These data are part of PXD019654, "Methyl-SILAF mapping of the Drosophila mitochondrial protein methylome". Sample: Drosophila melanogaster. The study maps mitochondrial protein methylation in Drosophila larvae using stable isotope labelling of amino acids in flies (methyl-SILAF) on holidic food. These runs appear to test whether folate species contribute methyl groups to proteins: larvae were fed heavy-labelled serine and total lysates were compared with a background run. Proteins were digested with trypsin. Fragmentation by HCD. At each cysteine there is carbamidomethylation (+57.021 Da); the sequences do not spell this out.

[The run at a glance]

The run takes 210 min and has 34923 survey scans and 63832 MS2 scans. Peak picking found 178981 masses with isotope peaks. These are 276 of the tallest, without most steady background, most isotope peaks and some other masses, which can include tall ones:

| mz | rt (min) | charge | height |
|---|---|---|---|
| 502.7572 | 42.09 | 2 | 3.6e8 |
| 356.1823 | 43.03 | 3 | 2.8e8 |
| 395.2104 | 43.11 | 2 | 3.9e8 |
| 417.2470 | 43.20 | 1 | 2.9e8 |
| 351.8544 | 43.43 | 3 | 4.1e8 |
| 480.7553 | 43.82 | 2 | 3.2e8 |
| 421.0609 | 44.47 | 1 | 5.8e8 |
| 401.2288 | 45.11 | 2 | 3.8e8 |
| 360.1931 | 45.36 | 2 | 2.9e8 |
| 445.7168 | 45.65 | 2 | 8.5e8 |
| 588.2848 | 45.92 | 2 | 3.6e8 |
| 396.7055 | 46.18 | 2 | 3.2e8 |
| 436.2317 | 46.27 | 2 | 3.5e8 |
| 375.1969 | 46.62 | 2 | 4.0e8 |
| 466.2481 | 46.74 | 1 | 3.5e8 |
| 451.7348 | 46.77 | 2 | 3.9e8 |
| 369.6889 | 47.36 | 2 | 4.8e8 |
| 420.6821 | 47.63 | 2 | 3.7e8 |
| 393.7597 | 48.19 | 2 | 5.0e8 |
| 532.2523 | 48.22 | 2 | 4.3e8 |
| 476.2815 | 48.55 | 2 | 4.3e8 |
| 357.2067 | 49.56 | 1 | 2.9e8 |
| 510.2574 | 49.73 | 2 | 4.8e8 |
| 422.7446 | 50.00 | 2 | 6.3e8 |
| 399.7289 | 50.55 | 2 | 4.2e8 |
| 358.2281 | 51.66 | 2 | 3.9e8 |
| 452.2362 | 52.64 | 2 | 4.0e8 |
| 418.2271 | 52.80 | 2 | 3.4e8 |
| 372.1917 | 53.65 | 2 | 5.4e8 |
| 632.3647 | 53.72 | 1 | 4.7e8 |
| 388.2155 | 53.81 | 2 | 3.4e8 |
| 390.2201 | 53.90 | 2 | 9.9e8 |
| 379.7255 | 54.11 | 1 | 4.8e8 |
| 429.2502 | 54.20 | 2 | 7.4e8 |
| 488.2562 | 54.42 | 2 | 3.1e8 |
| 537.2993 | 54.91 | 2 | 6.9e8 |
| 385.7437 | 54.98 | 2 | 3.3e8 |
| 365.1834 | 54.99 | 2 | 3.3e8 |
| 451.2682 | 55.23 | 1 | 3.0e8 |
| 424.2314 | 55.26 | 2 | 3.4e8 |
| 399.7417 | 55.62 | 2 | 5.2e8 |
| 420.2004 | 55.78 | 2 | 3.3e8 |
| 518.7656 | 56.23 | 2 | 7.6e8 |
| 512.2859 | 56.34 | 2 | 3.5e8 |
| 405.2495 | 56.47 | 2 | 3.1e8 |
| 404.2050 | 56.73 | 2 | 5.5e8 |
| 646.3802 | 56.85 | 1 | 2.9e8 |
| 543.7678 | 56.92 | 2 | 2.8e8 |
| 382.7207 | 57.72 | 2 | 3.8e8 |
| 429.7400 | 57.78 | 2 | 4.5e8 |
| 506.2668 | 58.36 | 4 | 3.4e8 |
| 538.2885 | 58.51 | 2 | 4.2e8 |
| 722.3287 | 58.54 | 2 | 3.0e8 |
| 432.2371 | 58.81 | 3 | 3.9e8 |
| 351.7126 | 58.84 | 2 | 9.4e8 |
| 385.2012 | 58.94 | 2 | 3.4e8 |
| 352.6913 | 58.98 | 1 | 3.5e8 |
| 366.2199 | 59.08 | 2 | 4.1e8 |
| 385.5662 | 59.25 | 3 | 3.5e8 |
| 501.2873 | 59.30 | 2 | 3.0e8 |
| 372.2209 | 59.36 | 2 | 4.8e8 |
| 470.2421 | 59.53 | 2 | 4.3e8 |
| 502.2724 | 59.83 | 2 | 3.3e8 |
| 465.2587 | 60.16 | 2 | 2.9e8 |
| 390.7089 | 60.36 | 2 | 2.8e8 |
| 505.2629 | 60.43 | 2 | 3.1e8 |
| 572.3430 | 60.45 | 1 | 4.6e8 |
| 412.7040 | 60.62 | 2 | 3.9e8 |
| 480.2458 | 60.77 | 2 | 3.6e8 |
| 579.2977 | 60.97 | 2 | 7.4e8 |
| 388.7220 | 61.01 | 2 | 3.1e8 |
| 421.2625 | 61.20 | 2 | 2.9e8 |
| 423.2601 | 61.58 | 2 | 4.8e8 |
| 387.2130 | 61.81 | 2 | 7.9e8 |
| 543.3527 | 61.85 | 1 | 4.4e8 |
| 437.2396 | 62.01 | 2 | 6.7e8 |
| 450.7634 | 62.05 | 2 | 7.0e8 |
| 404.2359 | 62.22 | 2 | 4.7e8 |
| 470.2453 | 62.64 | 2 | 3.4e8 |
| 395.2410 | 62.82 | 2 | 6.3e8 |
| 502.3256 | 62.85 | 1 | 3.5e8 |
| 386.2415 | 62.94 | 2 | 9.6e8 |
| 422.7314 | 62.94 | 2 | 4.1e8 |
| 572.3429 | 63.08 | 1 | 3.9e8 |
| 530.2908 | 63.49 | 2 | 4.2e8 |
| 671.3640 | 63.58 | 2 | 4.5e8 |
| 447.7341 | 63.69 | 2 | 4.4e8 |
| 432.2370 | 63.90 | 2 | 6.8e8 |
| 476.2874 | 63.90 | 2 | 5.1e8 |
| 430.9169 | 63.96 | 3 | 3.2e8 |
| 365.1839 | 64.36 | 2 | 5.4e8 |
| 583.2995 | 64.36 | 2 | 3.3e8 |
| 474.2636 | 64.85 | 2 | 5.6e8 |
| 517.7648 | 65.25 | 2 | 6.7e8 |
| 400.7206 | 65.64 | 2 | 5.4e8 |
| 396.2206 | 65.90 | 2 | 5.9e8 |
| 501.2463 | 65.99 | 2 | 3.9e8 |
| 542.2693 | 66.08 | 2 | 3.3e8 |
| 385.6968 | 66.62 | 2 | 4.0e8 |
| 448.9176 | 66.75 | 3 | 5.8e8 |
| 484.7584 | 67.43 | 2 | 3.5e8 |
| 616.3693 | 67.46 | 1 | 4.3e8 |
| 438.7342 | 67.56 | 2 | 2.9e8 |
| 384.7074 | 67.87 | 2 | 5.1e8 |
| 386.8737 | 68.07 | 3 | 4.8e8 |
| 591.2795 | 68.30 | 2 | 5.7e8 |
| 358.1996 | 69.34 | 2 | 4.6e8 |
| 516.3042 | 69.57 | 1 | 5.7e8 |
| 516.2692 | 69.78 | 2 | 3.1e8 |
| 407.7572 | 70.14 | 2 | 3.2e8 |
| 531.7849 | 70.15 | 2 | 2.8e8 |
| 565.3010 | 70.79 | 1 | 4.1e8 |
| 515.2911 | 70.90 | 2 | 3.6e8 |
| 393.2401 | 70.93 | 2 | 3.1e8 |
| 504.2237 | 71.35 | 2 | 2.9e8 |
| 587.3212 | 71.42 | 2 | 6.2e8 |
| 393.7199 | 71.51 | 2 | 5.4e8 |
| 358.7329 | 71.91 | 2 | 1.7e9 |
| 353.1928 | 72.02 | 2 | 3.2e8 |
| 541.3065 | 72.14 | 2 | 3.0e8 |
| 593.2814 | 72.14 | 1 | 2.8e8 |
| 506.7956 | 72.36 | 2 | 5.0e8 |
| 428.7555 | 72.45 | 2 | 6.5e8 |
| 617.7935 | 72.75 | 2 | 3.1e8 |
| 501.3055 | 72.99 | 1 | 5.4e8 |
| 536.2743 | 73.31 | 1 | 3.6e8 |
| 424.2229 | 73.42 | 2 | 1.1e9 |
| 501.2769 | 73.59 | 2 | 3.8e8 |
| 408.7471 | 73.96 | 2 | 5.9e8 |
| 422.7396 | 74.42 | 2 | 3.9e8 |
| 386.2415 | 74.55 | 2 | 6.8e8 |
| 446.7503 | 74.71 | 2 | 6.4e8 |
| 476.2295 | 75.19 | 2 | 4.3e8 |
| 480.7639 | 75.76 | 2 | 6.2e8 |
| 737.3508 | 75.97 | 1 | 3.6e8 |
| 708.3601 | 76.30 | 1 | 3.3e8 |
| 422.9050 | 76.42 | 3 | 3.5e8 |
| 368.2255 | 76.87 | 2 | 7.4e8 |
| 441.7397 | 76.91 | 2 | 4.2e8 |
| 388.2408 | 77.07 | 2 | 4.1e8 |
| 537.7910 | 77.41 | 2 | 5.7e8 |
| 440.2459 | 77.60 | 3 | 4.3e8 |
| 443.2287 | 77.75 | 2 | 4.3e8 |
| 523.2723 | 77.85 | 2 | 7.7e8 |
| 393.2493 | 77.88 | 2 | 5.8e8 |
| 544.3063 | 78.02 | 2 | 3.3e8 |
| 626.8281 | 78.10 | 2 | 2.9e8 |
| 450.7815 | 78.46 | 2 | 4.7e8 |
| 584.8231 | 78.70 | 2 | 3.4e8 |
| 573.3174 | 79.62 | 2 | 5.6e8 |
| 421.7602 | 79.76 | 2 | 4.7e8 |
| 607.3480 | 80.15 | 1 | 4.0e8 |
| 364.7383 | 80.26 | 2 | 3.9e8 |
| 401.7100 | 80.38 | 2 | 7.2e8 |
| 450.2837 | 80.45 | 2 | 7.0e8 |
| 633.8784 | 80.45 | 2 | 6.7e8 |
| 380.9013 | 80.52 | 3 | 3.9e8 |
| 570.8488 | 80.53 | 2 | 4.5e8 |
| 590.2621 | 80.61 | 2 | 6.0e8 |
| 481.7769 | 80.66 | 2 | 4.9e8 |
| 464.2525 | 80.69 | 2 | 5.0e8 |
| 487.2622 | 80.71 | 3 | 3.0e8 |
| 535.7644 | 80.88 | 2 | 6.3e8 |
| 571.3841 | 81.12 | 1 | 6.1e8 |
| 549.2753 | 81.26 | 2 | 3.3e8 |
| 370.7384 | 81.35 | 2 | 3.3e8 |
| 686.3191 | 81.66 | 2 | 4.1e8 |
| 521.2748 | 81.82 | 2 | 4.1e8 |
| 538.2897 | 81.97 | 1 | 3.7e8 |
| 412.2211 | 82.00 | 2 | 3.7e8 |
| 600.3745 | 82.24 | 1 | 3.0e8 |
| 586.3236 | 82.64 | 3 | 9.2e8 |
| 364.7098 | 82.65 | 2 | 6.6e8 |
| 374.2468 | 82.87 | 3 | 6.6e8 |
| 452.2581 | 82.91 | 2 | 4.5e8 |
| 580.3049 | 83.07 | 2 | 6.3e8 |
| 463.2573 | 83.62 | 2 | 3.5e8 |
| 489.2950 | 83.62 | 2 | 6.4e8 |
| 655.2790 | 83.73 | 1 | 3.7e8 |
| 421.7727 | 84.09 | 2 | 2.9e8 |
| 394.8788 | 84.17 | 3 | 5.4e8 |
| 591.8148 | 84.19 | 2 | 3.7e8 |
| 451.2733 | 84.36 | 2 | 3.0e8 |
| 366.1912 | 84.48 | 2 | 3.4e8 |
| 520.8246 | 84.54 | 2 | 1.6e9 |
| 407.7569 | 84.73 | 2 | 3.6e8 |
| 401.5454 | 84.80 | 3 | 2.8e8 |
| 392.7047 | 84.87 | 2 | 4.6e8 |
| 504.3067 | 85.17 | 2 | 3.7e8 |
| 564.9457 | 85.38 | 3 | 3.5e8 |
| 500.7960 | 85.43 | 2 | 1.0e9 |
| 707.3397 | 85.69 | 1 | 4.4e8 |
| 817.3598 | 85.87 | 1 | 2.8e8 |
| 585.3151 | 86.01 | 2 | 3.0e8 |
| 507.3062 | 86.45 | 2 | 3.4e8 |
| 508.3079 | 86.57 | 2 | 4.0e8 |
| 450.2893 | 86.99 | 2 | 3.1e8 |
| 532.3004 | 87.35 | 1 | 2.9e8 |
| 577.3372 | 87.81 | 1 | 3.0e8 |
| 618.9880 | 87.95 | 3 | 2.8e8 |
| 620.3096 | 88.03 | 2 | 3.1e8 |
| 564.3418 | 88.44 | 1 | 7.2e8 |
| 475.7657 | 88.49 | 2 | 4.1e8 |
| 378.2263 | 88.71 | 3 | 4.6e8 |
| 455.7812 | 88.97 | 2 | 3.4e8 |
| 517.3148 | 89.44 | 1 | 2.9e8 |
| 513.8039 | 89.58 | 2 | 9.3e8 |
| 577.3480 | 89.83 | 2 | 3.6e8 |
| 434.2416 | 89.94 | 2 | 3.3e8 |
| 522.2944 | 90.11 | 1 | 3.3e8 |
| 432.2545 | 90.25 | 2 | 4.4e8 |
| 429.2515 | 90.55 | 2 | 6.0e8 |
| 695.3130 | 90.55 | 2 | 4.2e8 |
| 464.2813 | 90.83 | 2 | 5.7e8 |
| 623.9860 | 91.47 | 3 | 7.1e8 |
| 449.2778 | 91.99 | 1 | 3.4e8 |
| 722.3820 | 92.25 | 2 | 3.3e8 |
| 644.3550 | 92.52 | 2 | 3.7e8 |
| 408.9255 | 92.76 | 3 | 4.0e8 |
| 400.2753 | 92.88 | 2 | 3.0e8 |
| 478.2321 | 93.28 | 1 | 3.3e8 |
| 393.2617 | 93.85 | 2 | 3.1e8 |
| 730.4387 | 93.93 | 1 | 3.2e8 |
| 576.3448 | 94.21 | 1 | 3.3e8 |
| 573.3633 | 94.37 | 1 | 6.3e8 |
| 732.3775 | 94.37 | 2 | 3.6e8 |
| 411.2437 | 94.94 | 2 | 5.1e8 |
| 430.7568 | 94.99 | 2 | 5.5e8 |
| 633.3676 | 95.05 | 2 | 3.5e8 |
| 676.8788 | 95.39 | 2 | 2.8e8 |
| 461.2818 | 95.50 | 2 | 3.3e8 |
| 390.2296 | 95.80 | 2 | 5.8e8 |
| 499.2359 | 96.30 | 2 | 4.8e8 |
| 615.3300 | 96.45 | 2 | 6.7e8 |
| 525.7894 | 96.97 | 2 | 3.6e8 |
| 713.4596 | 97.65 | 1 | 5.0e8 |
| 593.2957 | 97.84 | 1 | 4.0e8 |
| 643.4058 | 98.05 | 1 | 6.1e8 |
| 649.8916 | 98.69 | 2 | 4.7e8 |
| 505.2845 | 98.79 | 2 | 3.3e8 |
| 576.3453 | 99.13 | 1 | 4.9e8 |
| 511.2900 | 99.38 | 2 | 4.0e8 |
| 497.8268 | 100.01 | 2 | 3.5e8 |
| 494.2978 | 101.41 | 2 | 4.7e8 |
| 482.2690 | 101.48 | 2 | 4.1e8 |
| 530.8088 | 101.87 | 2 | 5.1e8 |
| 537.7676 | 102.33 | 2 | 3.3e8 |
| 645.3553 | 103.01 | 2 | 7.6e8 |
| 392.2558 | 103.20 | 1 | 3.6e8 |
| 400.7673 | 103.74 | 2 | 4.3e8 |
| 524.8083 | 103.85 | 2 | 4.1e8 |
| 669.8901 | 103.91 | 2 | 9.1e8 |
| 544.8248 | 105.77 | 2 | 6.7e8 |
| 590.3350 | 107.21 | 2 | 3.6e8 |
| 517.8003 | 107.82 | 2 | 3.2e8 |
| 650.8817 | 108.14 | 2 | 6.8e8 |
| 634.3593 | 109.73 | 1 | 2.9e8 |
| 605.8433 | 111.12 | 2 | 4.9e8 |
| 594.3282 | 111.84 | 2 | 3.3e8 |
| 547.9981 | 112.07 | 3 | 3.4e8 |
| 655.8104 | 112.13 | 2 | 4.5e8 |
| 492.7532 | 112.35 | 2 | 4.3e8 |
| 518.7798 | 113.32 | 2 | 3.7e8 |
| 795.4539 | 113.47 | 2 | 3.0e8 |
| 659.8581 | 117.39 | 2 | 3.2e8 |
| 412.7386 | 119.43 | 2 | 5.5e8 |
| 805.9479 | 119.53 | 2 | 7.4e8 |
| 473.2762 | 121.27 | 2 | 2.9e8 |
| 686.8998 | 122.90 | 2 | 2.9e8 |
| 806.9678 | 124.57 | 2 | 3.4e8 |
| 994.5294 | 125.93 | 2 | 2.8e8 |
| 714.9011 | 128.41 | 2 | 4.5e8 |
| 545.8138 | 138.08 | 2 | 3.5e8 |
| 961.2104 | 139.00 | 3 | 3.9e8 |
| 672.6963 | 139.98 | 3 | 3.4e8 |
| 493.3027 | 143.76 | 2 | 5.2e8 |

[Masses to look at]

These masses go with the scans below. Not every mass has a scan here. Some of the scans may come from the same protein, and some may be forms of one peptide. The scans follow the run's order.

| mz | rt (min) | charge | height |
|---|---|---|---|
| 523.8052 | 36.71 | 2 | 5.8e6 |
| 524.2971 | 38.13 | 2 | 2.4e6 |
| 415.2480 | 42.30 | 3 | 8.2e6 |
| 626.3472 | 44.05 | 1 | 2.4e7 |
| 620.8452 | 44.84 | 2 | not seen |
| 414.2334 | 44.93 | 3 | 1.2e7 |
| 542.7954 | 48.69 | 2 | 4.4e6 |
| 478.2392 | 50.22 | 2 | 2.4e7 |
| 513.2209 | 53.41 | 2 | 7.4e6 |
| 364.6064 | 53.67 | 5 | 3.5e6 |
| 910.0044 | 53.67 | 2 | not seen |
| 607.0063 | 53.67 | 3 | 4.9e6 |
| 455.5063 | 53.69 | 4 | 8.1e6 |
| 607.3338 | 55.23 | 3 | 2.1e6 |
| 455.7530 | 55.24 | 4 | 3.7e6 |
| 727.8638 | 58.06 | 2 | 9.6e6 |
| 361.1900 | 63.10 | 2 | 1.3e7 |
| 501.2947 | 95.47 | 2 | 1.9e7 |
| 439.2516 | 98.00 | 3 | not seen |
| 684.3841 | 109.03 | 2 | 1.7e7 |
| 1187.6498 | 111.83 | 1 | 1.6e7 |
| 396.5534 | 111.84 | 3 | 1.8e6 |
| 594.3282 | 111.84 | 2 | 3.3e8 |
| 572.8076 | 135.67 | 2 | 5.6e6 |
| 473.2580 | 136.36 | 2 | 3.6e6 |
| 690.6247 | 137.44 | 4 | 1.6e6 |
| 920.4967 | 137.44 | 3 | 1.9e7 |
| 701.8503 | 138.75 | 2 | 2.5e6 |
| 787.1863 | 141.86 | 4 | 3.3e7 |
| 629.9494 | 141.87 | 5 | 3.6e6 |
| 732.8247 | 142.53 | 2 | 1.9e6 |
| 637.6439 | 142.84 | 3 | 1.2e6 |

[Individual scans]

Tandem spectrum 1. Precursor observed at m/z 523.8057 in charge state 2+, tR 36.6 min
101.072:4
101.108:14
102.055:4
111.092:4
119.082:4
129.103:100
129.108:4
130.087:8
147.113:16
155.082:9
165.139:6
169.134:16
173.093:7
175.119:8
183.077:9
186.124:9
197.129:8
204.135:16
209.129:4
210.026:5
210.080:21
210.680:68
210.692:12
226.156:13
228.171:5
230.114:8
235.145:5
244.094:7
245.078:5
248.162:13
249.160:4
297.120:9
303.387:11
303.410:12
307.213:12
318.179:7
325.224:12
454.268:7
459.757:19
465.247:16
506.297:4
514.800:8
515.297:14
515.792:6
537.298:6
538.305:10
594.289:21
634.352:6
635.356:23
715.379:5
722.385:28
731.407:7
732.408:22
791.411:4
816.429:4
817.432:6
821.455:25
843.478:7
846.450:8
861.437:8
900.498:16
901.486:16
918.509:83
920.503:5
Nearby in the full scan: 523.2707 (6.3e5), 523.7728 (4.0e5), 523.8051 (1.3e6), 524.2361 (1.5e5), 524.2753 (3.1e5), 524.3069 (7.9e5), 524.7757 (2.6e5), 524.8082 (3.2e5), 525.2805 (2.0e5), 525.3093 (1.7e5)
Fragment matches: {"147.113": "y1", "204.135": "y2", "318.179": "y3", "465.247": "y4", "594.289": "y5", "722.385": "y6", "821.455": "y7", "918.509": "y8", "459.757": "y8 2+", "226.156": "b2", "325.224": "b3", "843.478": "b7", "900.498": "b8", "129.103": "y1-H2O", "130.087": "y1-NH3", "186.124": "y2-H2O", "901.486": "y8-NH3", "209.129": "b2-NH3", "307.213": "b3-H2O", "101.108": "a1", "514.800": "parent-H2O 2+", "515.297": "parent-NH3 2+", "169.134": "internal-PV-CO", "197.129": "internal-PV", "228.171": "internal-VK", "454.268": "internal-PVKE", "715.379": "internal-PVKEFN", "102.055": "Imm-E"}
Possible peptides:
- KPVKEFNGK, 99%

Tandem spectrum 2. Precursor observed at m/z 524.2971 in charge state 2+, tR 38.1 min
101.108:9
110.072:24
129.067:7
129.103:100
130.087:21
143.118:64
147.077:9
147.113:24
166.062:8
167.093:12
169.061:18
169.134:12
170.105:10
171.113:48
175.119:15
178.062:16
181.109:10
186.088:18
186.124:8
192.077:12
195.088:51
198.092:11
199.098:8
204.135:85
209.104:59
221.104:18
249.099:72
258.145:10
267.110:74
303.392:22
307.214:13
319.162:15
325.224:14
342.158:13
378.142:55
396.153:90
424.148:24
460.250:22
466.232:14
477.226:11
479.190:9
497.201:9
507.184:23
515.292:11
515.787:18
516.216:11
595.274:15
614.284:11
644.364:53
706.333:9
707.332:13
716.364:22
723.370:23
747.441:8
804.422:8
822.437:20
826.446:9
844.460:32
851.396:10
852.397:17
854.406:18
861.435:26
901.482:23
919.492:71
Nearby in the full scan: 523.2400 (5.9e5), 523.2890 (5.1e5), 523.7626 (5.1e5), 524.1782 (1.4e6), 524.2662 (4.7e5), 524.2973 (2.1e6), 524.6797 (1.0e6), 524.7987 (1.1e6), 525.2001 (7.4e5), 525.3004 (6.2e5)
Against scan 1, this peptide measures about 0.98 Da heavier. Shared peaks include scan 1's b3, y1 and y2. Moved by the same mass: scan 1's b7 to 844.460, b8 to 901.482, y3 to 319.162, y4 to 466.232, y5 to 595.274.
Fragment matches: {"147.113": "y1", "204.135": "y2", "319.162": "y3", "466.232": "y4", "595.274": "y5", "723.370": "y6", "822.437": "y7", "919.492": "y8", "460.250": "y8 2+", "325.224": "b3", "844.460": "b7", "901.482": "b8", "129.103": "y1-H2O", "130.087": "y1-NH3", "186.124": "y2-H2O", "804.422": "y7-H2O", "307.214": "b3-H2O", "826.446": "b7-H2O", "101.108": "a1", "515.292": "parent-H2O 2+", "515.787": "parent-NH3 2+", "716.364": "internal-PVKEFN(+0.98)"}
Possible peptides:
- KPVKEFN(+0.98)GK, 99%

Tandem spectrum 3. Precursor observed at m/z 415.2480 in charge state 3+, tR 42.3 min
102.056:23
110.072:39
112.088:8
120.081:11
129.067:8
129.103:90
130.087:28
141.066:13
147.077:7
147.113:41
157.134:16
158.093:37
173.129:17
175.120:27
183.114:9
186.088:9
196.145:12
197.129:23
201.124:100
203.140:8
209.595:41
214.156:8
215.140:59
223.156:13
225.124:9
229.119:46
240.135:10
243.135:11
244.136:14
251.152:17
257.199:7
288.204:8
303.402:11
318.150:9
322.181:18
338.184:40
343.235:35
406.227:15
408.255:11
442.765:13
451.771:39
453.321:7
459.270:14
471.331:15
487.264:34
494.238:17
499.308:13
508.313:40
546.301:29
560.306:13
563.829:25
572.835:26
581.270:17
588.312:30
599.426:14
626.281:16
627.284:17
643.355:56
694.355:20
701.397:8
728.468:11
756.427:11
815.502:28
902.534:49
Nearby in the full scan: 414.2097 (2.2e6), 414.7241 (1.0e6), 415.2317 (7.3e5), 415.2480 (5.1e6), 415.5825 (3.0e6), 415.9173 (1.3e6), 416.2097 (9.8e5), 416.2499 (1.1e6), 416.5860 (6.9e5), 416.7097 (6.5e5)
Fragment matches: {"147.113": "y1", "343.235": "y3", "471.331": "y4", "599.426": "y5", "728.468": "y6", "815.502": "y7", "408.255": "y7 2+", "902.534": "y8", "451.771": "y8 2+", "508.313": "y9 2+", "572.835": "y10 2+", "229.119": "b2", "129.103": "y1-H2O", "130.087": "y1-NH3", "453.321": "y4-H2O", "442.765": "y8-H2O 2+", "499.308": "y9-H2O 2+", "563.829": "y10-H2O 2+", "201.124": "a2", "102.056": "Imm-E"}
Possible peptides:
- VEISSEKKPVK, 99%

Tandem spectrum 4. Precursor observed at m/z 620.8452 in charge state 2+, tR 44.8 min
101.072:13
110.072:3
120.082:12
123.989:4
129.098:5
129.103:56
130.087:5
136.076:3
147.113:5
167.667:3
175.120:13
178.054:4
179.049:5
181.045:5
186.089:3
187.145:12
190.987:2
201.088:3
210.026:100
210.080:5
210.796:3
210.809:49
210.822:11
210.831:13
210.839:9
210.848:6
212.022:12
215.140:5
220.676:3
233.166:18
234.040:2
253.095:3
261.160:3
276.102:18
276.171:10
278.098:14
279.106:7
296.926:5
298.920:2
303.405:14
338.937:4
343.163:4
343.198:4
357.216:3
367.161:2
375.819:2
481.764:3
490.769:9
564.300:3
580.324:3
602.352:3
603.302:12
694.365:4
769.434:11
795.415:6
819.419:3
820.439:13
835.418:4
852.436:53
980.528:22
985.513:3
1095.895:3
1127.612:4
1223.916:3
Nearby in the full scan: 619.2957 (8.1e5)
Fragment matches: {"175.120": "y1", "580.324": "y4", "694.365": "y5", "795.415": "y6", "852.436": "y7", "980.528": "y8", "490.769": "y8 2+", "564.300": "y9 2+", "261.160": "b2", "481.764": "y8-H2O 2+", "233.166": "a2", "120.082": "Imm-F", "136.076": "Imm-Y"}
Possible peptides:
- IFKGTNYNKR, 99%

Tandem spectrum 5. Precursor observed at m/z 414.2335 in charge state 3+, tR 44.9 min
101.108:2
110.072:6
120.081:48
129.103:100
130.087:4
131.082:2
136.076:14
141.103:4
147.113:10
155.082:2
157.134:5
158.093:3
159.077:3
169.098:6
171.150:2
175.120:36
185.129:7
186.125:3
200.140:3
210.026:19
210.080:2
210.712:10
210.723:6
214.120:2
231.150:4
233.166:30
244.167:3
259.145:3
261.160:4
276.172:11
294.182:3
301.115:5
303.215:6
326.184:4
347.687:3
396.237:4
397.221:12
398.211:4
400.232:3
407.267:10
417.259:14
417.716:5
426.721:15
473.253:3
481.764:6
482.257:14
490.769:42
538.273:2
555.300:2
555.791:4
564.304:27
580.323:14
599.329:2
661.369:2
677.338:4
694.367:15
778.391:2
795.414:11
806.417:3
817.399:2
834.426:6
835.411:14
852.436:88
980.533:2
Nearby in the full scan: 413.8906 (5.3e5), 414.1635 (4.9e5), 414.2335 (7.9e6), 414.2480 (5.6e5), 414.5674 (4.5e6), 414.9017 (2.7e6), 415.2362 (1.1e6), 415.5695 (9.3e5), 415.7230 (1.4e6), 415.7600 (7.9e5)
The same neutral mass as scan 4, at another charge and at about the same time. Shared peaks include scan 4's y1, y4, y5, y6, y7, y8, y8 2+ and y9 2+.
Fragment matches: {"175.120": "y1", "303.215": "y2", "417.259": "y3", "580.323": "y4", "694.367": "y5", "347.687": "y5 2+", "795.414": "y6", "398.211": "y6 2+", "852.436": "y7", "426.721": "y7 2+", "980.533": "y8", "490.769": "y8 2+", "564.304": "y9 2+", "261.160": "b2", "661.369": "b6", "158.093": "y1-NH3", "400.232": "y3-NH3", "677.338": "y5-NH3", "778.391": "y6-NH3", "834.426": "y7-H2O", "835.411": "y7-NH3", "417.716": "y7-H2O 2+", "481.764": "y8-H2O 2+", "482.257": "y8-NH3 2+", "555.300": "y9-H2O 2+", "555.791": "y9-NH3 2+", "186.125": "b3-H2O 2+", "806.417": "b7-H2O", "233.166": "a2", "131.082": "internal-GT-CO", "159.077": "internal-GT", "276.172": "internal-FK", "101.108": "Imm-K", "120.081": "Imm-F", "136.076": "Imm-Y"}
Possible peptides:
- IFKGTNYNKR, 99%

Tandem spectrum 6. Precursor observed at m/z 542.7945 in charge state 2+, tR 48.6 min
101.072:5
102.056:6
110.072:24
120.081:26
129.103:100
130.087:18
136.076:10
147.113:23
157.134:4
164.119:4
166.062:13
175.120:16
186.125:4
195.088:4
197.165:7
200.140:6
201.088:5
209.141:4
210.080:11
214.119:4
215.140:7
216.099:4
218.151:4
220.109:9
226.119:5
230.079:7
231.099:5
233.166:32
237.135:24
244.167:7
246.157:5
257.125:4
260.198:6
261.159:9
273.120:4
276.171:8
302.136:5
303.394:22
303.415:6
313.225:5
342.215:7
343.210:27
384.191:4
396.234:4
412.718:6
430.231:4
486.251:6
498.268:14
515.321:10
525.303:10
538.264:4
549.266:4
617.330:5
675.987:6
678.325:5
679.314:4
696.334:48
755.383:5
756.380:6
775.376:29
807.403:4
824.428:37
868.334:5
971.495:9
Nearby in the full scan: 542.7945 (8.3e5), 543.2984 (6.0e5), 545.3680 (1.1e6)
Against scan 4, the neutral mass is about 156.10 Da lighter. The peaks in common include that scan's b2. Moved by the same mass, divided by the ion's charge: scan 4's y5 to 538.264 (y4 here), y7 to 696.334 (y6 here), y9 2+ to 486.251 (y8 2+ here).
Fragment matches: {"147.113": "y1", "538.264": "y4", "696.334": "y6", "971.495": "y8", "486.251": "y8 2+", "261.159": "b2", "824.428": "b7", "412.718": "b7 2+", "129.103": "y1-H2O", "130.087": "y1-NH3", "678.325": "y6-H2O", "679.314": "y6-NH3", "807.403": "b7-NH3", "233.166": "a2", "273.120": "internal-GTN", "120.081": "Imm-F", "136.076": "Imm-Y"}
Possible peptides:
- IFKGTNYNK, 99%

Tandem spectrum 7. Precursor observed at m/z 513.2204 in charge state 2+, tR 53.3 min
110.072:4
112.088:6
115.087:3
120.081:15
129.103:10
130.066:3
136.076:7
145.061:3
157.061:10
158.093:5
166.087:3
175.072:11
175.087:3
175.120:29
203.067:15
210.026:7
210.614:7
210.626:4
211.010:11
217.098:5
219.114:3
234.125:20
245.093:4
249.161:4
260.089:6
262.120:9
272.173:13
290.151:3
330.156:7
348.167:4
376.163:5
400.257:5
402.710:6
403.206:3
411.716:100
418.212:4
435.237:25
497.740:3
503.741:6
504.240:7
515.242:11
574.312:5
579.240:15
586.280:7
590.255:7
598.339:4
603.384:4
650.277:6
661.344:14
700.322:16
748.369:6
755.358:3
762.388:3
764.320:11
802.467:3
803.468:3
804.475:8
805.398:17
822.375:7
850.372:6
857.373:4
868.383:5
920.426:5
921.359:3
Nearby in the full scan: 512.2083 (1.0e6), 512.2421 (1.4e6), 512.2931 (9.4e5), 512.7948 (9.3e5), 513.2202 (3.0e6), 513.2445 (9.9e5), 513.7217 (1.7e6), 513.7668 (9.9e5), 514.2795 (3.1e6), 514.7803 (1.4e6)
Fragment matches: {"175.120": "y1", "579.240": "y4", "650.277": "y5", "764.320": "y6", "262.120": "b2", "376.163": "b3", "158.093": "y1-NH3", "515.242": "y4-CH4SO", "586.280": "y5-CH4SO", "700.322": "y6-CH4SO", "245.093": "b2-NH3", "234.125": "a2", "348.167": "a3", "112.088": "Imm-R-NH3", "120.081": "Imm-F"}
Possible peptides:
- NFNAPM(+15.99)CR, 99%

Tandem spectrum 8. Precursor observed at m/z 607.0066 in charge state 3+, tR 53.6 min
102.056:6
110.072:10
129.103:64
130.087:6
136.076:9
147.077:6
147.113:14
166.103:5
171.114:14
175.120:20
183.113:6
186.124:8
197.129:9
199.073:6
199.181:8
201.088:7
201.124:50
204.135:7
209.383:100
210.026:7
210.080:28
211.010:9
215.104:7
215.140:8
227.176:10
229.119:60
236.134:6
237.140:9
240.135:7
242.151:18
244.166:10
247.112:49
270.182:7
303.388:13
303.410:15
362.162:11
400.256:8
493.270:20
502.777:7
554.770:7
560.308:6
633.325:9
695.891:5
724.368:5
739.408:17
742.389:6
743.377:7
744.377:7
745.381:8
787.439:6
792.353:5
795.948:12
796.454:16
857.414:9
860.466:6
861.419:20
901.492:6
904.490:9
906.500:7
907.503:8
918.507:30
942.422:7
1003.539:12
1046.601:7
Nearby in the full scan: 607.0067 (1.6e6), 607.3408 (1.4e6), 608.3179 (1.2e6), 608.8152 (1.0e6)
Compared with scan 3, this peptide measures about 575.28 Da heavier. Shared peaks include that scan's b2 and y1. Shifted by that mass, divided by the ion's charge: that scan's y3 to 918.507 (y8 here), y4 to 1046.601 (y9 here), y7 2+ to 695.891 (y12 2+ here), y8 2+ to 739.408 (y13 2+ here), y9 2+ to 795.948 (y14 2+ here).
Fragment matches: {"147.113": "y1", "204.135": "y2", "918.507": "y8", "1046.601": "y9", "695.891": "y12 2+", "739.408": "y13 2+", "493.270": "y13 3+", "795.948": "y14 2+", "860.466": "y15 2+", "229.119": "b2", "129.103": "y1-H2O", "130.087": "y1-NH3", "186.124": "y2-H2O", "787.439": "y14-NH3 2+", "201.124": "a2", "102.056": "Imm-E", "796.454": "y14 2+ 13C"}
Possible peptides:
- VEISSEKKPVKEFNGK, 99%

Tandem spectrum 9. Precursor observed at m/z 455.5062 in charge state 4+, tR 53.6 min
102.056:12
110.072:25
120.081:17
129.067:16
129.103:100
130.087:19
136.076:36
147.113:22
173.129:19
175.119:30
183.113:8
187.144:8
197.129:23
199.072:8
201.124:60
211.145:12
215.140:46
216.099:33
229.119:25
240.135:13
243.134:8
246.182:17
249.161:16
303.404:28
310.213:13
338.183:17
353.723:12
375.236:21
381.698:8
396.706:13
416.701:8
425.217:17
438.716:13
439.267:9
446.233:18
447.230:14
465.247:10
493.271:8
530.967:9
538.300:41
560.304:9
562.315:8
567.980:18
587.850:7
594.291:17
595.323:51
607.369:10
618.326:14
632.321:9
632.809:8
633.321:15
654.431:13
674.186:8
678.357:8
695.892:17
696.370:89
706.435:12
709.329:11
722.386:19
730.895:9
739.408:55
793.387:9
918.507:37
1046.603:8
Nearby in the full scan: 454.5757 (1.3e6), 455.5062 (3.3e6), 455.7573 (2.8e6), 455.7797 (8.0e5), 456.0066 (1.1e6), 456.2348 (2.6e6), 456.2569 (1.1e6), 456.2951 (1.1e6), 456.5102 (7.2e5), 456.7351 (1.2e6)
Same neutral mass as scan 8, at another charge and at about the same time. The peaks in common include that scan's b2, y1, y8, y9, y12 2+, y13 2+ and y13 3+.
Fragment matches: {"147.113": "y1", "465.247": "y4", "594.291": "y5", "722.386": "y6", "918.507": "y8", "1046.603": "y9", "587.850": "y10 2+", "695.892": "y12 2+", "739.408": "y13 2+", "493.271": "y13 3+", "530.967": "y14 3+", "229.119": "b2", "129.103": "y1-H2O", "130.087": "y1-NH3", "730.895": "y13-NH3 2+", "201.124": "a2", "102.056": "Imm-E", "120.081": "Imm-F"}
Possible peptides:
- VEISSEKKPVKEFNGK, 99%

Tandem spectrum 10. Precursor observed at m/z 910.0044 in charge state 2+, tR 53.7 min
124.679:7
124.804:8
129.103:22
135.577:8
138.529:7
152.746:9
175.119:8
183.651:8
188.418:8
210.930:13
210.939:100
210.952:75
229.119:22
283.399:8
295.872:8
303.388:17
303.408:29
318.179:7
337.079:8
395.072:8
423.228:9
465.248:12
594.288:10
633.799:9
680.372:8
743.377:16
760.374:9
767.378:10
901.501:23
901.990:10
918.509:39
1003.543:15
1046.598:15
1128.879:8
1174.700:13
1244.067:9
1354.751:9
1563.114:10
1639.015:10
The same neutral mass as scan 9, at another charge and at about the same time. The peaks in common include that scan's b2, y4, y5, y8 and y9.
Fragment matches: {"318.179": "y3", "465.248": "y4", "594.288": "y5", "918.509": "y8", "1046.598": "y9", "1174.700": "y10", "229.119": "b2", "901.501": "b8", "1354.751": "b12", "129.103": "y1-H2O"}
Possible peptides:
- VEISSEKKPVKEFNGK, 90%

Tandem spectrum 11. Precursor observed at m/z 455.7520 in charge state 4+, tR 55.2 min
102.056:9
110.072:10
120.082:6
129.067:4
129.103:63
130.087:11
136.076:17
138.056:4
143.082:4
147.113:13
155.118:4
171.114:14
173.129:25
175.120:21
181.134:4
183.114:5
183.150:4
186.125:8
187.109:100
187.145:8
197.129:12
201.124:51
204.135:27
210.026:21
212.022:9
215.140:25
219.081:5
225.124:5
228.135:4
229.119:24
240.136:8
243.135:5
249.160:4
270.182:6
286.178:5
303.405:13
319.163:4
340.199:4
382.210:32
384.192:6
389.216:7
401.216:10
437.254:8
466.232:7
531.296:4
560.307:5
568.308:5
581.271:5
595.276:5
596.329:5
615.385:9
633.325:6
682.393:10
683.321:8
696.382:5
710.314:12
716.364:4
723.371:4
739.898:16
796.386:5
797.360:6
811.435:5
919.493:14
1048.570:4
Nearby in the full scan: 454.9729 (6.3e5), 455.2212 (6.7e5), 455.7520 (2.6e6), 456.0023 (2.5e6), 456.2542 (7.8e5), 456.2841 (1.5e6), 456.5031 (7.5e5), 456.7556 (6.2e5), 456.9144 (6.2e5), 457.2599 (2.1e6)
Against scan 8, the neutral mass is about 0.98 Da heavier. The peaks in common include that scan's b2, y1 and y2. Moved by the same mass, divided by the ion's charge: scan 8's y8 to 919.493, y12 2+ to 696.382, y13 2+ to 739.898.
Fragment matches: {"147.113": "y1", "204.135": "y2", "319.163": "y3", "466.232": "y4", "595.276": "y5", "723.371": "y6", "919.493": "y8", "696.382": "y12 2+", "739.898": "y13 2+", "531.296": "y14 3+", "229.119": "b2", "129.103": "y1-H2O", "130.087": "y1-NH3", "186.125": "y2-H2O", "187.109": "y2-NH3", "201.124": "a2", "716.364": "internal-PVKEFN(+0.98)", "102.056": "Imm-E", "120.082": "Imm-F"}
Possible peptides:
- VEISSEKKPVKEFN(+0.98)GK, 99%

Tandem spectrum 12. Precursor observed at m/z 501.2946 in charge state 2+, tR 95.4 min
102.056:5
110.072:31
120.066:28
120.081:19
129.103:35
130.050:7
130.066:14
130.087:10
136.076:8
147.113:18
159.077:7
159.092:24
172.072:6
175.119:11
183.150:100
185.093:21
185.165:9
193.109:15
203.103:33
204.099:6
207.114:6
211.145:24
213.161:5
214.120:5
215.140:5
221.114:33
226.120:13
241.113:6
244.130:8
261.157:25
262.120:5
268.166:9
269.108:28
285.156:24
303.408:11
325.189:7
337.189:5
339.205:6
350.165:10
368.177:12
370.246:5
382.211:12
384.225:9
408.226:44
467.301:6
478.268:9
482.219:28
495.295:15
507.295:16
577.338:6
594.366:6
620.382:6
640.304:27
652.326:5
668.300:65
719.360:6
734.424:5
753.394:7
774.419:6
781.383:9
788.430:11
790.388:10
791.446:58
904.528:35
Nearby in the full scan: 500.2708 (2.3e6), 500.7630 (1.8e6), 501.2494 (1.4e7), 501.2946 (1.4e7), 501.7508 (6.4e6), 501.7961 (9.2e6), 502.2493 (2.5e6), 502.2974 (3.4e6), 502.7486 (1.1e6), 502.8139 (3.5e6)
Fragment matches: {"147.113": "y1", "261.157": "y2", "408.226": "y3", "507.295": "y4", "620.382": "y5", "734.424": "y6", "791.446": "y7", "904.528": "y8", "211.145": "b2", "268.166": "b3", "382.211": "b4", "495.295": "b5", "594.366": "b6", "129.103": "y1-H2O", "130.087": "y1-NH3", "244.130": "y2-NH3", "774.419": "y7-NH3", "478.268": "b5-NH3", "577.338": "b6-NH3", "183.150": "a2", "467.301": "a5", "172.072": "internal-GN", "185.165": "internal-LV-CO", "213.161": "internal-LV", "262.120": "internal-FN", "285.156": "internal-LGN", "384.225": "internal-GNLV", "120.081": "Imm-F"}
Possible peptides:
- PLGNLVFNK, 99%

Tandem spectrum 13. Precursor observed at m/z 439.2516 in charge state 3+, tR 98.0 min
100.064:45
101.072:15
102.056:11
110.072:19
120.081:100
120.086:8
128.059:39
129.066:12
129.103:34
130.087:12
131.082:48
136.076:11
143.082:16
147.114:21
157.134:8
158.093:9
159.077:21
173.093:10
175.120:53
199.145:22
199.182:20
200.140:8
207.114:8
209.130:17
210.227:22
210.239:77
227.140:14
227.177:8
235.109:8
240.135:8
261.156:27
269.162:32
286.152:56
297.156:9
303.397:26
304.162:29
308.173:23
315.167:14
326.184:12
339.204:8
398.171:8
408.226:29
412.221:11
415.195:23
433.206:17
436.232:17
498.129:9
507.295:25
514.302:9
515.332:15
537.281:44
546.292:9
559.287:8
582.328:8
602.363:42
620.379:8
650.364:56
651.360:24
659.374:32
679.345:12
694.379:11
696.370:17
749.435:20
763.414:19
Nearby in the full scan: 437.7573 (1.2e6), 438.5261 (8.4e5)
Against scan 12, this peptide measures about 314.16 Da heavier. The peaks in common include that scan's y1, y2, y3, y4 and y5. Moved by the same mass: scan 12's b3 to 582.328 (b6 here), b4 to 696.370 (b7 here).
Fragment matches: {"147.114": "y1", "261.156": "y2", "131.082": "y2 2+", "408.226": "y3", "507.295": "y4", "620.379": "y5", "200.140": "b2", "315.167": "b3", "412.221": "b4", "582.328": "b6", "696.370": "b7", "129.103": "y1-H2O", "130.087": "y1-NH3", "297.156": "b3-H2O", "679.345": "b7-NH3", "120.081": "Imm-F"}
Possible peptides:
- KADPLGNLVFNK, 99%

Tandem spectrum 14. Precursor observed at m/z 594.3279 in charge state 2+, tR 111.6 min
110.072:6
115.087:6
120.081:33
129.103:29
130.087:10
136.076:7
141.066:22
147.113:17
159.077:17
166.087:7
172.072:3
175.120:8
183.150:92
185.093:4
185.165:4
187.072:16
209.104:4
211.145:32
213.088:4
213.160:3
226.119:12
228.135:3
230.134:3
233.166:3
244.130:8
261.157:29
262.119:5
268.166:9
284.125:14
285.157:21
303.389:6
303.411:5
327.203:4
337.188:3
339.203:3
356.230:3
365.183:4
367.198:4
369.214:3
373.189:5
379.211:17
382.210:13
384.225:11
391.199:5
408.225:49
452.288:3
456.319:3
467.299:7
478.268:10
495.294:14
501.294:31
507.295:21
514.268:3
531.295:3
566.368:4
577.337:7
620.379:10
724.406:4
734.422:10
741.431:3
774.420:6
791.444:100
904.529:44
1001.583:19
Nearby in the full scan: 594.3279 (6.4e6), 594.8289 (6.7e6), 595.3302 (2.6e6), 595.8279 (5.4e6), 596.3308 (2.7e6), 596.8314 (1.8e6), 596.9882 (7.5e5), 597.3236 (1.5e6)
Relative to scan 13, the neutral mass is about 128.09 Da lighter. Recurring here: that scan's y1, y2, y3, y4 and y5. Shifted by that mass: that scan's b3 to 187.072 (b2 here), b4 to 284.125 (b3 here).
Fragment matches: {"147.113": "y1", "261.157": "y2", "408.225": "y3", "507.295": "y4", "620.379": "y5", "734.422": "y6", "791.444": "y7", "904.529": "y8", "1001.583": "y9", "501.294": "y9 2+", "187.072": "b2", "284.125": "b3", "129.103": "y1-H2O", "130.087": "y1-NH3", "244.130": "y2-NH3", "391.199": "y3-NH3", "774.420": "y7-NH3", "159.077": "a2", "172.072": "internal-GN", "183.150": "internal-PL-CO", "185.093": "internal-DP-CO", "185.165": "internal-LV-CO", "211.145": "internal-PL", "213.088": "internal-DP", "213.160": "internal-LV", "228.135": "internal-NL", "262.119": "internal-FN", "268.166": "internal-PLG", "285.157": "internal-LGN", "327.203": "internal-NLV", "382.210": "internal-PLGN", "384.225": "internal-GNLV", "495.294": "internal-PLGNL", "120.081": "Imm-F"}
Possible peptides:
- ADPLGNLVFNK, 99%

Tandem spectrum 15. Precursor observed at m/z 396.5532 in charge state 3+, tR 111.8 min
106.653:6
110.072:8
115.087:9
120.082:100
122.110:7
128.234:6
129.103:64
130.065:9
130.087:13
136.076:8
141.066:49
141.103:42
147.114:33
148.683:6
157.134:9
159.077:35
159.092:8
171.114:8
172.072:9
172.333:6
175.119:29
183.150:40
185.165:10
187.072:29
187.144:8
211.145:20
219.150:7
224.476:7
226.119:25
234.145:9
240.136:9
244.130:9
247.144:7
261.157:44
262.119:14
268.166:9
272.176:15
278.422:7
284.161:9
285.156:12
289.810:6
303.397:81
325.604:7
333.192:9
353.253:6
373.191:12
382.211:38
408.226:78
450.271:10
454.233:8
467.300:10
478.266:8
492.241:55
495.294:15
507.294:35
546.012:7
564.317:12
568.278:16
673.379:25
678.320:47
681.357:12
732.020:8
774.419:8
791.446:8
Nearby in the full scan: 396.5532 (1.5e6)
The same neutral mass as scan 14, in a different charge state and at about the same time. The peaks in common include that scan's b2, y1, y2, y3, y4 and y7.
Fragment matches: {"147.114": "y1", "261.157": "y2", "408.226": "y3", "507.294": "y4", "791.446": "y7", "187.072": "b2", "454.233": "b5", "568.278": "b6", "681.357": "b7", "129.103": "y1-H2O", "130.087": "y1-NH3", "244.130": "y2-NH3", "774.419": "y7-NH3", "159.077": "a2", "268.166": "internal-PLG", "285.156": "internal-LGN", "382.211": "internal-PLGN", "495.294": "internal-PLGNL", "120.082": "Imm-F"}
Possible peptides:
- ADPLGNLVFNK, 99%

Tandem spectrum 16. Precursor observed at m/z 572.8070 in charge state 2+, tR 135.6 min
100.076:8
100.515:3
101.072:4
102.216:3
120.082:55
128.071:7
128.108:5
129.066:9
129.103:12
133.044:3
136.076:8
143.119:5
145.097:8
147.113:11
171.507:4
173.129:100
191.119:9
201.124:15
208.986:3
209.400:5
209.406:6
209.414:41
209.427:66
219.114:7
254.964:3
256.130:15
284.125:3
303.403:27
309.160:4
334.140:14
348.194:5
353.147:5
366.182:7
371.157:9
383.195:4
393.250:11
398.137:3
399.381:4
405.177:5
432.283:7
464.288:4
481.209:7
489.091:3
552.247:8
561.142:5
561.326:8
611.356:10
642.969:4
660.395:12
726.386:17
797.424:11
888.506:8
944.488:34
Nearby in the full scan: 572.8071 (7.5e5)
Fragment matches: {"147.113": "y1", "393.250": "y3", "464.288": "y4", "611.356": "y5", "726.386": "y6", "797.424": "y7", "944.488": "y8", "201.124": "b2", "348.194": "b3", "129.103": "y1-H2O", "173.129": "a2", "191.119": "internal-FA-CO", "219.114": "internal-FA", "334.140": "internal-FAD", "366.182": "internal-FAF", "405.177": "internal-ADFA", "481.209": "internal-FADF", "120.082": "Imm-F"}
Possible peptides:
- SIFADFAFVK, 99%

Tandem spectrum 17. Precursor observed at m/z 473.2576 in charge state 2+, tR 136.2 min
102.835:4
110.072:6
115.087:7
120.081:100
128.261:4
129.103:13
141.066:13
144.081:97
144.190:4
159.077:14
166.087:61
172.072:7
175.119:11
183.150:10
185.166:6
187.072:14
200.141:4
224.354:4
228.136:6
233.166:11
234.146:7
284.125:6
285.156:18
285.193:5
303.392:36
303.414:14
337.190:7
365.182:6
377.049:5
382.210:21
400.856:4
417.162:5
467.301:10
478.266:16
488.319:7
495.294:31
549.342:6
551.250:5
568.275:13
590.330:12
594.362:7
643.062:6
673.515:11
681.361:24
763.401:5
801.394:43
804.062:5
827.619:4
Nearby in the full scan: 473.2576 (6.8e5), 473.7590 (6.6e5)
Relative to scan 15, the neutral mass is about 242.14 Da lighter. Recurring here: scan 15's b2, b6 and b7. Shifted by that mass: that scan's y3 to 166.087 (y1 here).
Fragment matches: {"166.087": "y1", "187.072": "b2", "284.125": "b3", "568.275": "b6", "681.361": "b7", "551.250": "b6-NH3", "763.401": "b8-NH3", "159.077": "a2", "285.156": "internal-LGN", "382.210": "internal-PLGN", "495.294": "internal-PLGNL", "594.362": "internal-PLGNLV", "120.081": "Imm-F"}
Possible peptides:
- ADPLGNLVF, 98%

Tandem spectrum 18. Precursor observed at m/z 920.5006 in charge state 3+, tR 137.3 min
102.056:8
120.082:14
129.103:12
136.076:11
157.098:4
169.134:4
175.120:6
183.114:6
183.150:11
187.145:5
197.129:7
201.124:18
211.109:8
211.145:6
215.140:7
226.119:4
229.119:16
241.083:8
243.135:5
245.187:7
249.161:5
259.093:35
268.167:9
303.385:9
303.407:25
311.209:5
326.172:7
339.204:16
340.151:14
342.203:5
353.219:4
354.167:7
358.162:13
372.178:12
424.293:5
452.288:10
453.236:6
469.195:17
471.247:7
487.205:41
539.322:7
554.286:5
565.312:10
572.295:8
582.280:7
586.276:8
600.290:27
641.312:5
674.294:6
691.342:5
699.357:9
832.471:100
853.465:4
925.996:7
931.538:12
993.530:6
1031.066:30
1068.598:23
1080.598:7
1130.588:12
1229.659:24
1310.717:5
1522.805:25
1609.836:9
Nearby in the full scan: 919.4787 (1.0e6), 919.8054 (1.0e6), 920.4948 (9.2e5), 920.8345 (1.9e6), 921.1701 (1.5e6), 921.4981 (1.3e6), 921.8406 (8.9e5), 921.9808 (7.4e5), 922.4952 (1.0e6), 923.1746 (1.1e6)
Fragment matches: {"175.120": "y1", "565.312": "y4", "832.471": "y7", "931.538": "y8", "1068.598": "y9", "1310.717": "y11", "1522.805": "y13", "1609.836": "y14", "925.996": "y17 2+", "1031.066": "y19 2+", "1080.598": "y20 2+", "229.119": "b2", "358.162": "b3", "487.205": "b4", "600.290": "b5", "699.357": "b6", "211.109": "b2-H2O", "340.151": "b3-H2O", "469.195": "b4-H2O", "582.280": "b5-H2O", "102.056": "a1", "201.124": "a2", "572.295": "a5", "169.134": "internal-VP-CO", "183.150": "internal-PI-CO", "197.129": "internal-VP", "211.145": "internal-PI", "215.140": "internal-EI-CO", "241.083": "internal-EE-H2O", "243.135": "internal-EI", "259.093": "internal-EE", "268.167": "internal-PIG", "339.204": "internal-PIGA", "342.203": "internal-EIV", "354.167": "internal-EEI-H2O", "372.178": "internal-EEI", "452.288": "internal-PIGAL", "471.247": "internal-VEEI", "539.322": "internal-PIGALS", "691.342": "internal-PDEIHV", "136.076": "Imm-Y"}
Possible peptides:
- EVEEIVPIGALSPDEIHVPGIYINR, 99%

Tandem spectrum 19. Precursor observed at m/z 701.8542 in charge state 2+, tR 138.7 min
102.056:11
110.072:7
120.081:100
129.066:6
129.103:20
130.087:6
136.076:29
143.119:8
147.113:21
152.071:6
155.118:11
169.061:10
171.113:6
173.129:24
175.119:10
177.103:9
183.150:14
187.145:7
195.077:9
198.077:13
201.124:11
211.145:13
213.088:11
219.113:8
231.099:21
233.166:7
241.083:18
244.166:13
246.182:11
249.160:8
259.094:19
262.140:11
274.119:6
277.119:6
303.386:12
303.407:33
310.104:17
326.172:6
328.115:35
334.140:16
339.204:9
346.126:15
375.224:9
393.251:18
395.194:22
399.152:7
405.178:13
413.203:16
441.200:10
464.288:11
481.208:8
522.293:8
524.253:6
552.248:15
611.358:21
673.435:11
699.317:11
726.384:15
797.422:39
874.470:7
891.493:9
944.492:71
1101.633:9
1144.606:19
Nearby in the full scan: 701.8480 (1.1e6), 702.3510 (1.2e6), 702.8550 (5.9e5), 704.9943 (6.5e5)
Compared with scan 16, this peptide measures about 258.09 Da heavier. Recurring here: that scan's y1, y3, y4, y5, y6, y7 and y8.
Fragment matches: {"147.113": "y1", "246.182": "y2", "393.251": "y3", "464.288": "y4", "611.358": "y5", "726.384": "y6", "797.422": "y7", "944.492": "y8", "1144.606": "y10", "259.094": "b2", "346.126": "b3", "129.103": "y1-H2O", "130.087": "y1-NH3", "241.083": "b2-H2O", "328.115": "b3-H2O", "441.200": "b4-H2O", "102.056": "a1", "231.099": "a2", "173.129": "internal-SI-CO", "201.124": "internal-SI", "219.113": "internal-FA", "334.140": "internal-FAD", "405.178": "internal-ADFA", "481.208": "internal-FADF", "120.081": "Imm-F"}
Possible peptides:
- EESIFADFAFVK, 99%

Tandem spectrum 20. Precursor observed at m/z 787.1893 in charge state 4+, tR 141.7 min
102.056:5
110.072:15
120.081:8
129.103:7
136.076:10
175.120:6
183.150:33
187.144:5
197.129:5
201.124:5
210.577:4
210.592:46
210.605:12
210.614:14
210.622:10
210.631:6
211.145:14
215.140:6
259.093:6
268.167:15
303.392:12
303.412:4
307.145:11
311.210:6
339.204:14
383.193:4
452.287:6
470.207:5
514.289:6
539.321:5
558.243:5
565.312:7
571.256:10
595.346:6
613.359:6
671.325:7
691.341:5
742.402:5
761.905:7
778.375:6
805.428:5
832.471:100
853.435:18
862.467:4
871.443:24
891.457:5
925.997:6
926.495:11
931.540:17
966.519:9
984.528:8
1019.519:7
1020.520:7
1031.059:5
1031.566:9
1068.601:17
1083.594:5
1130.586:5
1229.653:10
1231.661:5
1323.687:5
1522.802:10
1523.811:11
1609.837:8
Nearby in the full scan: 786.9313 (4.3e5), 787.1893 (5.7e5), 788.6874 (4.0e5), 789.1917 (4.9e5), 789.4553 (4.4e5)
Fragment matches: {"175.120": "y1", "565.312": "y4", "832.471": "y7", "931.540": "y8", "1068.601": "y9", "1522.802": "y13", "761.905": "y13 2+", "1609.837": "y14", "805.428": "y14 2+", "925.997": "y17 2+", "1031.059": "y19 2+", "215.140": "b2", "514.289": "b5", "613.359": "b6", "742.402": "b7", "871.443": "b8", "984.528": "b9", "1083.594": "b10", "197.129": "b2-H2O", "595.346": "b6-H2O", "853.435": "b8-H2O", "966.519": "b9-H2O", "187.144": "a2", "183.150": "internal-PI-CO", "201.124": "internal-TV", "211.145": "internal-PI", "259.093": "internal-EE", "268.167": "internal-PIG", "339.204": "internal-PIGA", "452.287": "internal-PIGAL", "539.321": "internal-PIGALS", "691.341": "internal-PDEIHV", "102.056": "Imm-E", "110.072": "Imm-H", "136.076": "Imm-Y", "926.495": "y17 2+ 13C", "1031.566": "y19 2+ 13C", "1523.811": "y13 13C"}
Possible peptides:
- ITVAEVEEIVPIGALSPDEIHVPGIYINR isolated at M+2, 98%

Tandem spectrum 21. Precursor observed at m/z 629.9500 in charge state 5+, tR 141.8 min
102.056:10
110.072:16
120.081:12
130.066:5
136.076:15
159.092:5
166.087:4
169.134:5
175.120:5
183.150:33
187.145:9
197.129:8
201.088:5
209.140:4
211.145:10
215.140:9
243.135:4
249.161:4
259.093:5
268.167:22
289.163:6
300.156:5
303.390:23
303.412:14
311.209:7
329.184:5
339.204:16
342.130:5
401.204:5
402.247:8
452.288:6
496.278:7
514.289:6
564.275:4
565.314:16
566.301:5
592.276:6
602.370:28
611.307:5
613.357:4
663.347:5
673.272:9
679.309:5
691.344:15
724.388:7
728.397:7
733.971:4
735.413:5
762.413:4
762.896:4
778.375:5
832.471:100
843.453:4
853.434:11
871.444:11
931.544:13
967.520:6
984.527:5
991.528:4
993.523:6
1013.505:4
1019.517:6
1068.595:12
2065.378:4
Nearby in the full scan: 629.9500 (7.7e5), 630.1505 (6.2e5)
Fragment matches: {"175.120": "y1", "289.163": "y2", "402.247": "y3", "565.314": "y4", "735.413": "y6", "832.471": "y7", "931.544": "y8", "1068.595": "y9", "215.140": "b2", "514.289": "b5", "613.357": "b6", "871.444": "b8", "984.527": "b9", "197.129": "b2-H2O", "496.278": "b5-H2O", "724.388": "b7-H2O", "853.434": "b8-H2O", "187.145": "a2", "843.453": "a8", "183.150": "internal-PI-CO", "201.088": "internal-AE", "211.145": "internal-PI", "243.135": "internal-EI", "259.093": "internal-EE", "268.167": "internal-PIG", "300.156": "internal-VAE", "329.184": "internal-GALS", "339.204": "internal-PIGA", "342.130": "internal-PDE", "401.204": "internal-TVAE", "452.288": "internal-PIGAL", "592.276": "internal-PDEIH", "691.344": "internal-PDEIHV", "102.056": "Imm-E", "110.072": "Imm-H", "136.076": "Imm-Y"}
Possible peptides:
- ITVAEVEEIVPIGALSPDEIHVPGIYINR isolated at M+2, 90%

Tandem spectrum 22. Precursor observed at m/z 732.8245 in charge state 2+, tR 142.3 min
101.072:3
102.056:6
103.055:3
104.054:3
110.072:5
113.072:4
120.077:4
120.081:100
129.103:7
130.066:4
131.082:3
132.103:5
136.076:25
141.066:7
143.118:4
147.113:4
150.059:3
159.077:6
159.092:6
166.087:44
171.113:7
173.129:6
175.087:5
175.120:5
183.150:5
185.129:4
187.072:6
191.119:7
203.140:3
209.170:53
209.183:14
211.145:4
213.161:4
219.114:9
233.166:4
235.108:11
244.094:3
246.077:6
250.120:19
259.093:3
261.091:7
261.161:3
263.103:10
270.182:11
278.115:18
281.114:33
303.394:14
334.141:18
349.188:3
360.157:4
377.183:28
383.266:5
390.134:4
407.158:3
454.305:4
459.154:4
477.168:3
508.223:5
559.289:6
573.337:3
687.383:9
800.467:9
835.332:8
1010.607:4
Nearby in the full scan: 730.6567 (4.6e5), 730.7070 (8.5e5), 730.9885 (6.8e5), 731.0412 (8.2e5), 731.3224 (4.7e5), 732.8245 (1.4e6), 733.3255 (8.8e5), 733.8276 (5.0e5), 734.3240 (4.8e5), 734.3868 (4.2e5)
Fragment matches: {"166.087": "y1", "281.114": "y2", "278.115": "b2", "377.183": "b3", "508.223": "b4", "263.103": "y2-H2O", "334.141": "y3-H2O", "360.157": "b3-NH3", "835.332": "b7-H2O", "250.120": "a2", "349.188": "a3", "159.077": "internal-AD-CO", "187.072": "internal-AD", "191.119": "internal-FA-CO", "219.114": "internal-FA", "233.166": "internal-IF-CO", "259.093": "internal-EE", "261.091": "internal-ME", "261.161": "internal-IF", "390.134": "internal-MEE", "477.168": "internal-MEES", "102.056": "Imm-E", "104.054": "Imm-M", "120.081": "Imm-F", "136.076": "Imm-Y"}
Possible peptides:
- NYVMEESIFADF, 80%

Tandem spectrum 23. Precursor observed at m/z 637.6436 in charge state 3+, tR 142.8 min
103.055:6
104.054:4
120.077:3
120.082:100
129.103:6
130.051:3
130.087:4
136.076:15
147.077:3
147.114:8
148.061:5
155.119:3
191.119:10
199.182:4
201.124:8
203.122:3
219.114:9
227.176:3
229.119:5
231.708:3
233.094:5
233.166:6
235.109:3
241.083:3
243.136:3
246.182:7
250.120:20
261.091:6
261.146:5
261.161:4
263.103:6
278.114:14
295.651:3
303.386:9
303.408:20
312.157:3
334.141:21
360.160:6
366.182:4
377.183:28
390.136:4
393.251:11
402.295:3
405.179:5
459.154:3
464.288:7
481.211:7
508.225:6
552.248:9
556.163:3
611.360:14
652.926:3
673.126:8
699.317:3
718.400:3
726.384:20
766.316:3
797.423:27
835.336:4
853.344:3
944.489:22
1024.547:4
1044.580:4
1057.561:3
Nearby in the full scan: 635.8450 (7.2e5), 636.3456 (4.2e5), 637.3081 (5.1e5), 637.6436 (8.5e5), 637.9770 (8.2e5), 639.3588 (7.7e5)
Fragment matches: {"147.114": "y1", "246.182": "y2", "393.251": "y3", "464.288": "y4", "611.360": "y5", "726.384": "y6", "797.423": "y7", "944.489": "y8", "278.114": "b2", "377.183": "b3", "508.225": "b4", "766.316": "b6", "853.344": "b7", "129.103": "y1-H2O", "130.087": "y1-NH3", "261.091": "b2-NH3", "360.160": "b3-NH3", "835.336": "b7-H2O", "250.120": "a2", "191.119": "internal-FA-CO", "201.124": "internal-SI", "219.114": "internal-FA", "233.166": "internal-IF-CO", "235.109": "internal-DF-CO", "261.161": "internal-IF", "263.103": "internal-DF", "334.141": "internal-FAD", "366.182": "internal-FAF", "390.136": "internal-MEE", "405.179": "internal-ADFA", "481.211": "internal-FADF", "104.054": "Imm-M", "120.082": "Imm-F", "136.076": "Imm-Y"}
Possible peptides:
- NYVMEESIFADFAFVK isolated at M+1, 99%

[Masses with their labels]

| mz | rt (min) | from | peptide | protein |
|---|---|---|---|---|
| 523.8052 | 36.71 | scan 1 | KPVKEFNGK | Scot |
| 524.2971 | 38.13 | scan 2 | KPVKEFN(+0.98)GK | Scot |
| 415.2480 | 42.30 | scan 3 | VEISSEKKPVK | Scot |
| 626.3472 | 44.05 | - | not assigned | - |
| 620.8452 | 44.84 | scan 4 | IFKGTNYNKR | Scot |
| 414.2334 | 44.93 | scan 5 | IFKGTNYNKR | Scot |
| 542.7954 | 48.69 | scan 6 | IFKGTNYNK | Scot |
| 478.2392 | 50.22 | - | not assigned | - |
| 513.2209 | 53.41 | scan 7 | NFNAPM(+15.99)CR | Scot |
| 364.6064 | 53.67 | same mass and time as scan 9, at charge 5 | VEISSEKKPVKEFNGK | Scot |
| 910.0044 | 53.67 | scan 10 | VEISSEKKPVKEFNGK | Scot |
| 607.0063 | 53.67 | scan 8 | VEISSEKKPVKEFNGK | Scot |
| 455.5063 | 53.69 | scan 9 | VEISSEKKPVKEFNGK | Scot |
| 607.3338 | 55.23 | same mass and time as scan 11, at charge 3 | VEISSEKKPVKEFN(+0.98)GK | Scot |
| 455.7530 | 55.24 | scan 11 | VEISSEKKPVKEFN(+0.98)GK | Scot |
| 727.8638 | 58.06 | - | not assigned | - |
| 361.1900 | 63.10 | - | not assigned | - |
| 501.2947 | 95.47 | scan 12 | PLGNLVFNK | Scot |
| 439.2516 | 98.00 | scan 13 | KADPLGNLVFNK | Scot |
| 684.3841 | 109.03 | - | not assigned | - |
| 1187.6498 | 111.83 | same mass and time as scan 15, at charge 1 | ADPLGNLVFNK | Scot |
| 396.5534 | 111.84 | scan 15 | ADPLGNLVFNK | Scot |
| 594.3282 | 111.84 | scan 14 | ADPLGNLVFNK | Scot |
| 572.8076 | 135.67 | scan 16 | SIFADFAFVK | Scot |
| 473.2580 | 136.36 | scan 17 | ADPLGNLVF | Scot |
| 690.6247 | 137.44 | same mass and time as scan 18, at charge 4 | EVEEIVPIGALSPDEIHVPGIYINR | Scot |
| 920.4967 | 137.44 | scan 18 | EVEEIVPIGALSPDEIHVPGIYINR | Scot |
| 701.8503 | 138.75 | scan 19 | EESIFADFAFVK | Scot |
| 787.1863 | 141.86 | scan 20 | ITVAEVEEIVPIGALSPDEIHVPGIYINR isolated at M+2 | Scot |
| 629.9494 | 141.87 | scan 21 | ITVAEVEEIVPIGALSPDEIHVPGIYINR isolated at M+2 | Scot |
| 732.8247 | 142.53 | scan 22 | NYVMEESIFADF (uncertain) | Scot, if the peptide is right |
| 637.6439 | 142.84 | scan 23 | NYVMEESIFADFAFVK isolated at M+1 | Scot |

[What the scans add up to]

- Scans 1, 2, 3, 4, 5, 6, 7, 8, 9, 10, 11, 12, 13, 14, 15, 16, 17, 18, 19, 20, 21 and 23: 15 peptides of Succinyl-CoA:3-ketoacid-coenzyme A transferase, mitochondrial (Scot, Q9W058). These scans cover residues 174-205, 208-219, 223-230 and 234-272 of its 516 residues. Scan 22 may belong here too.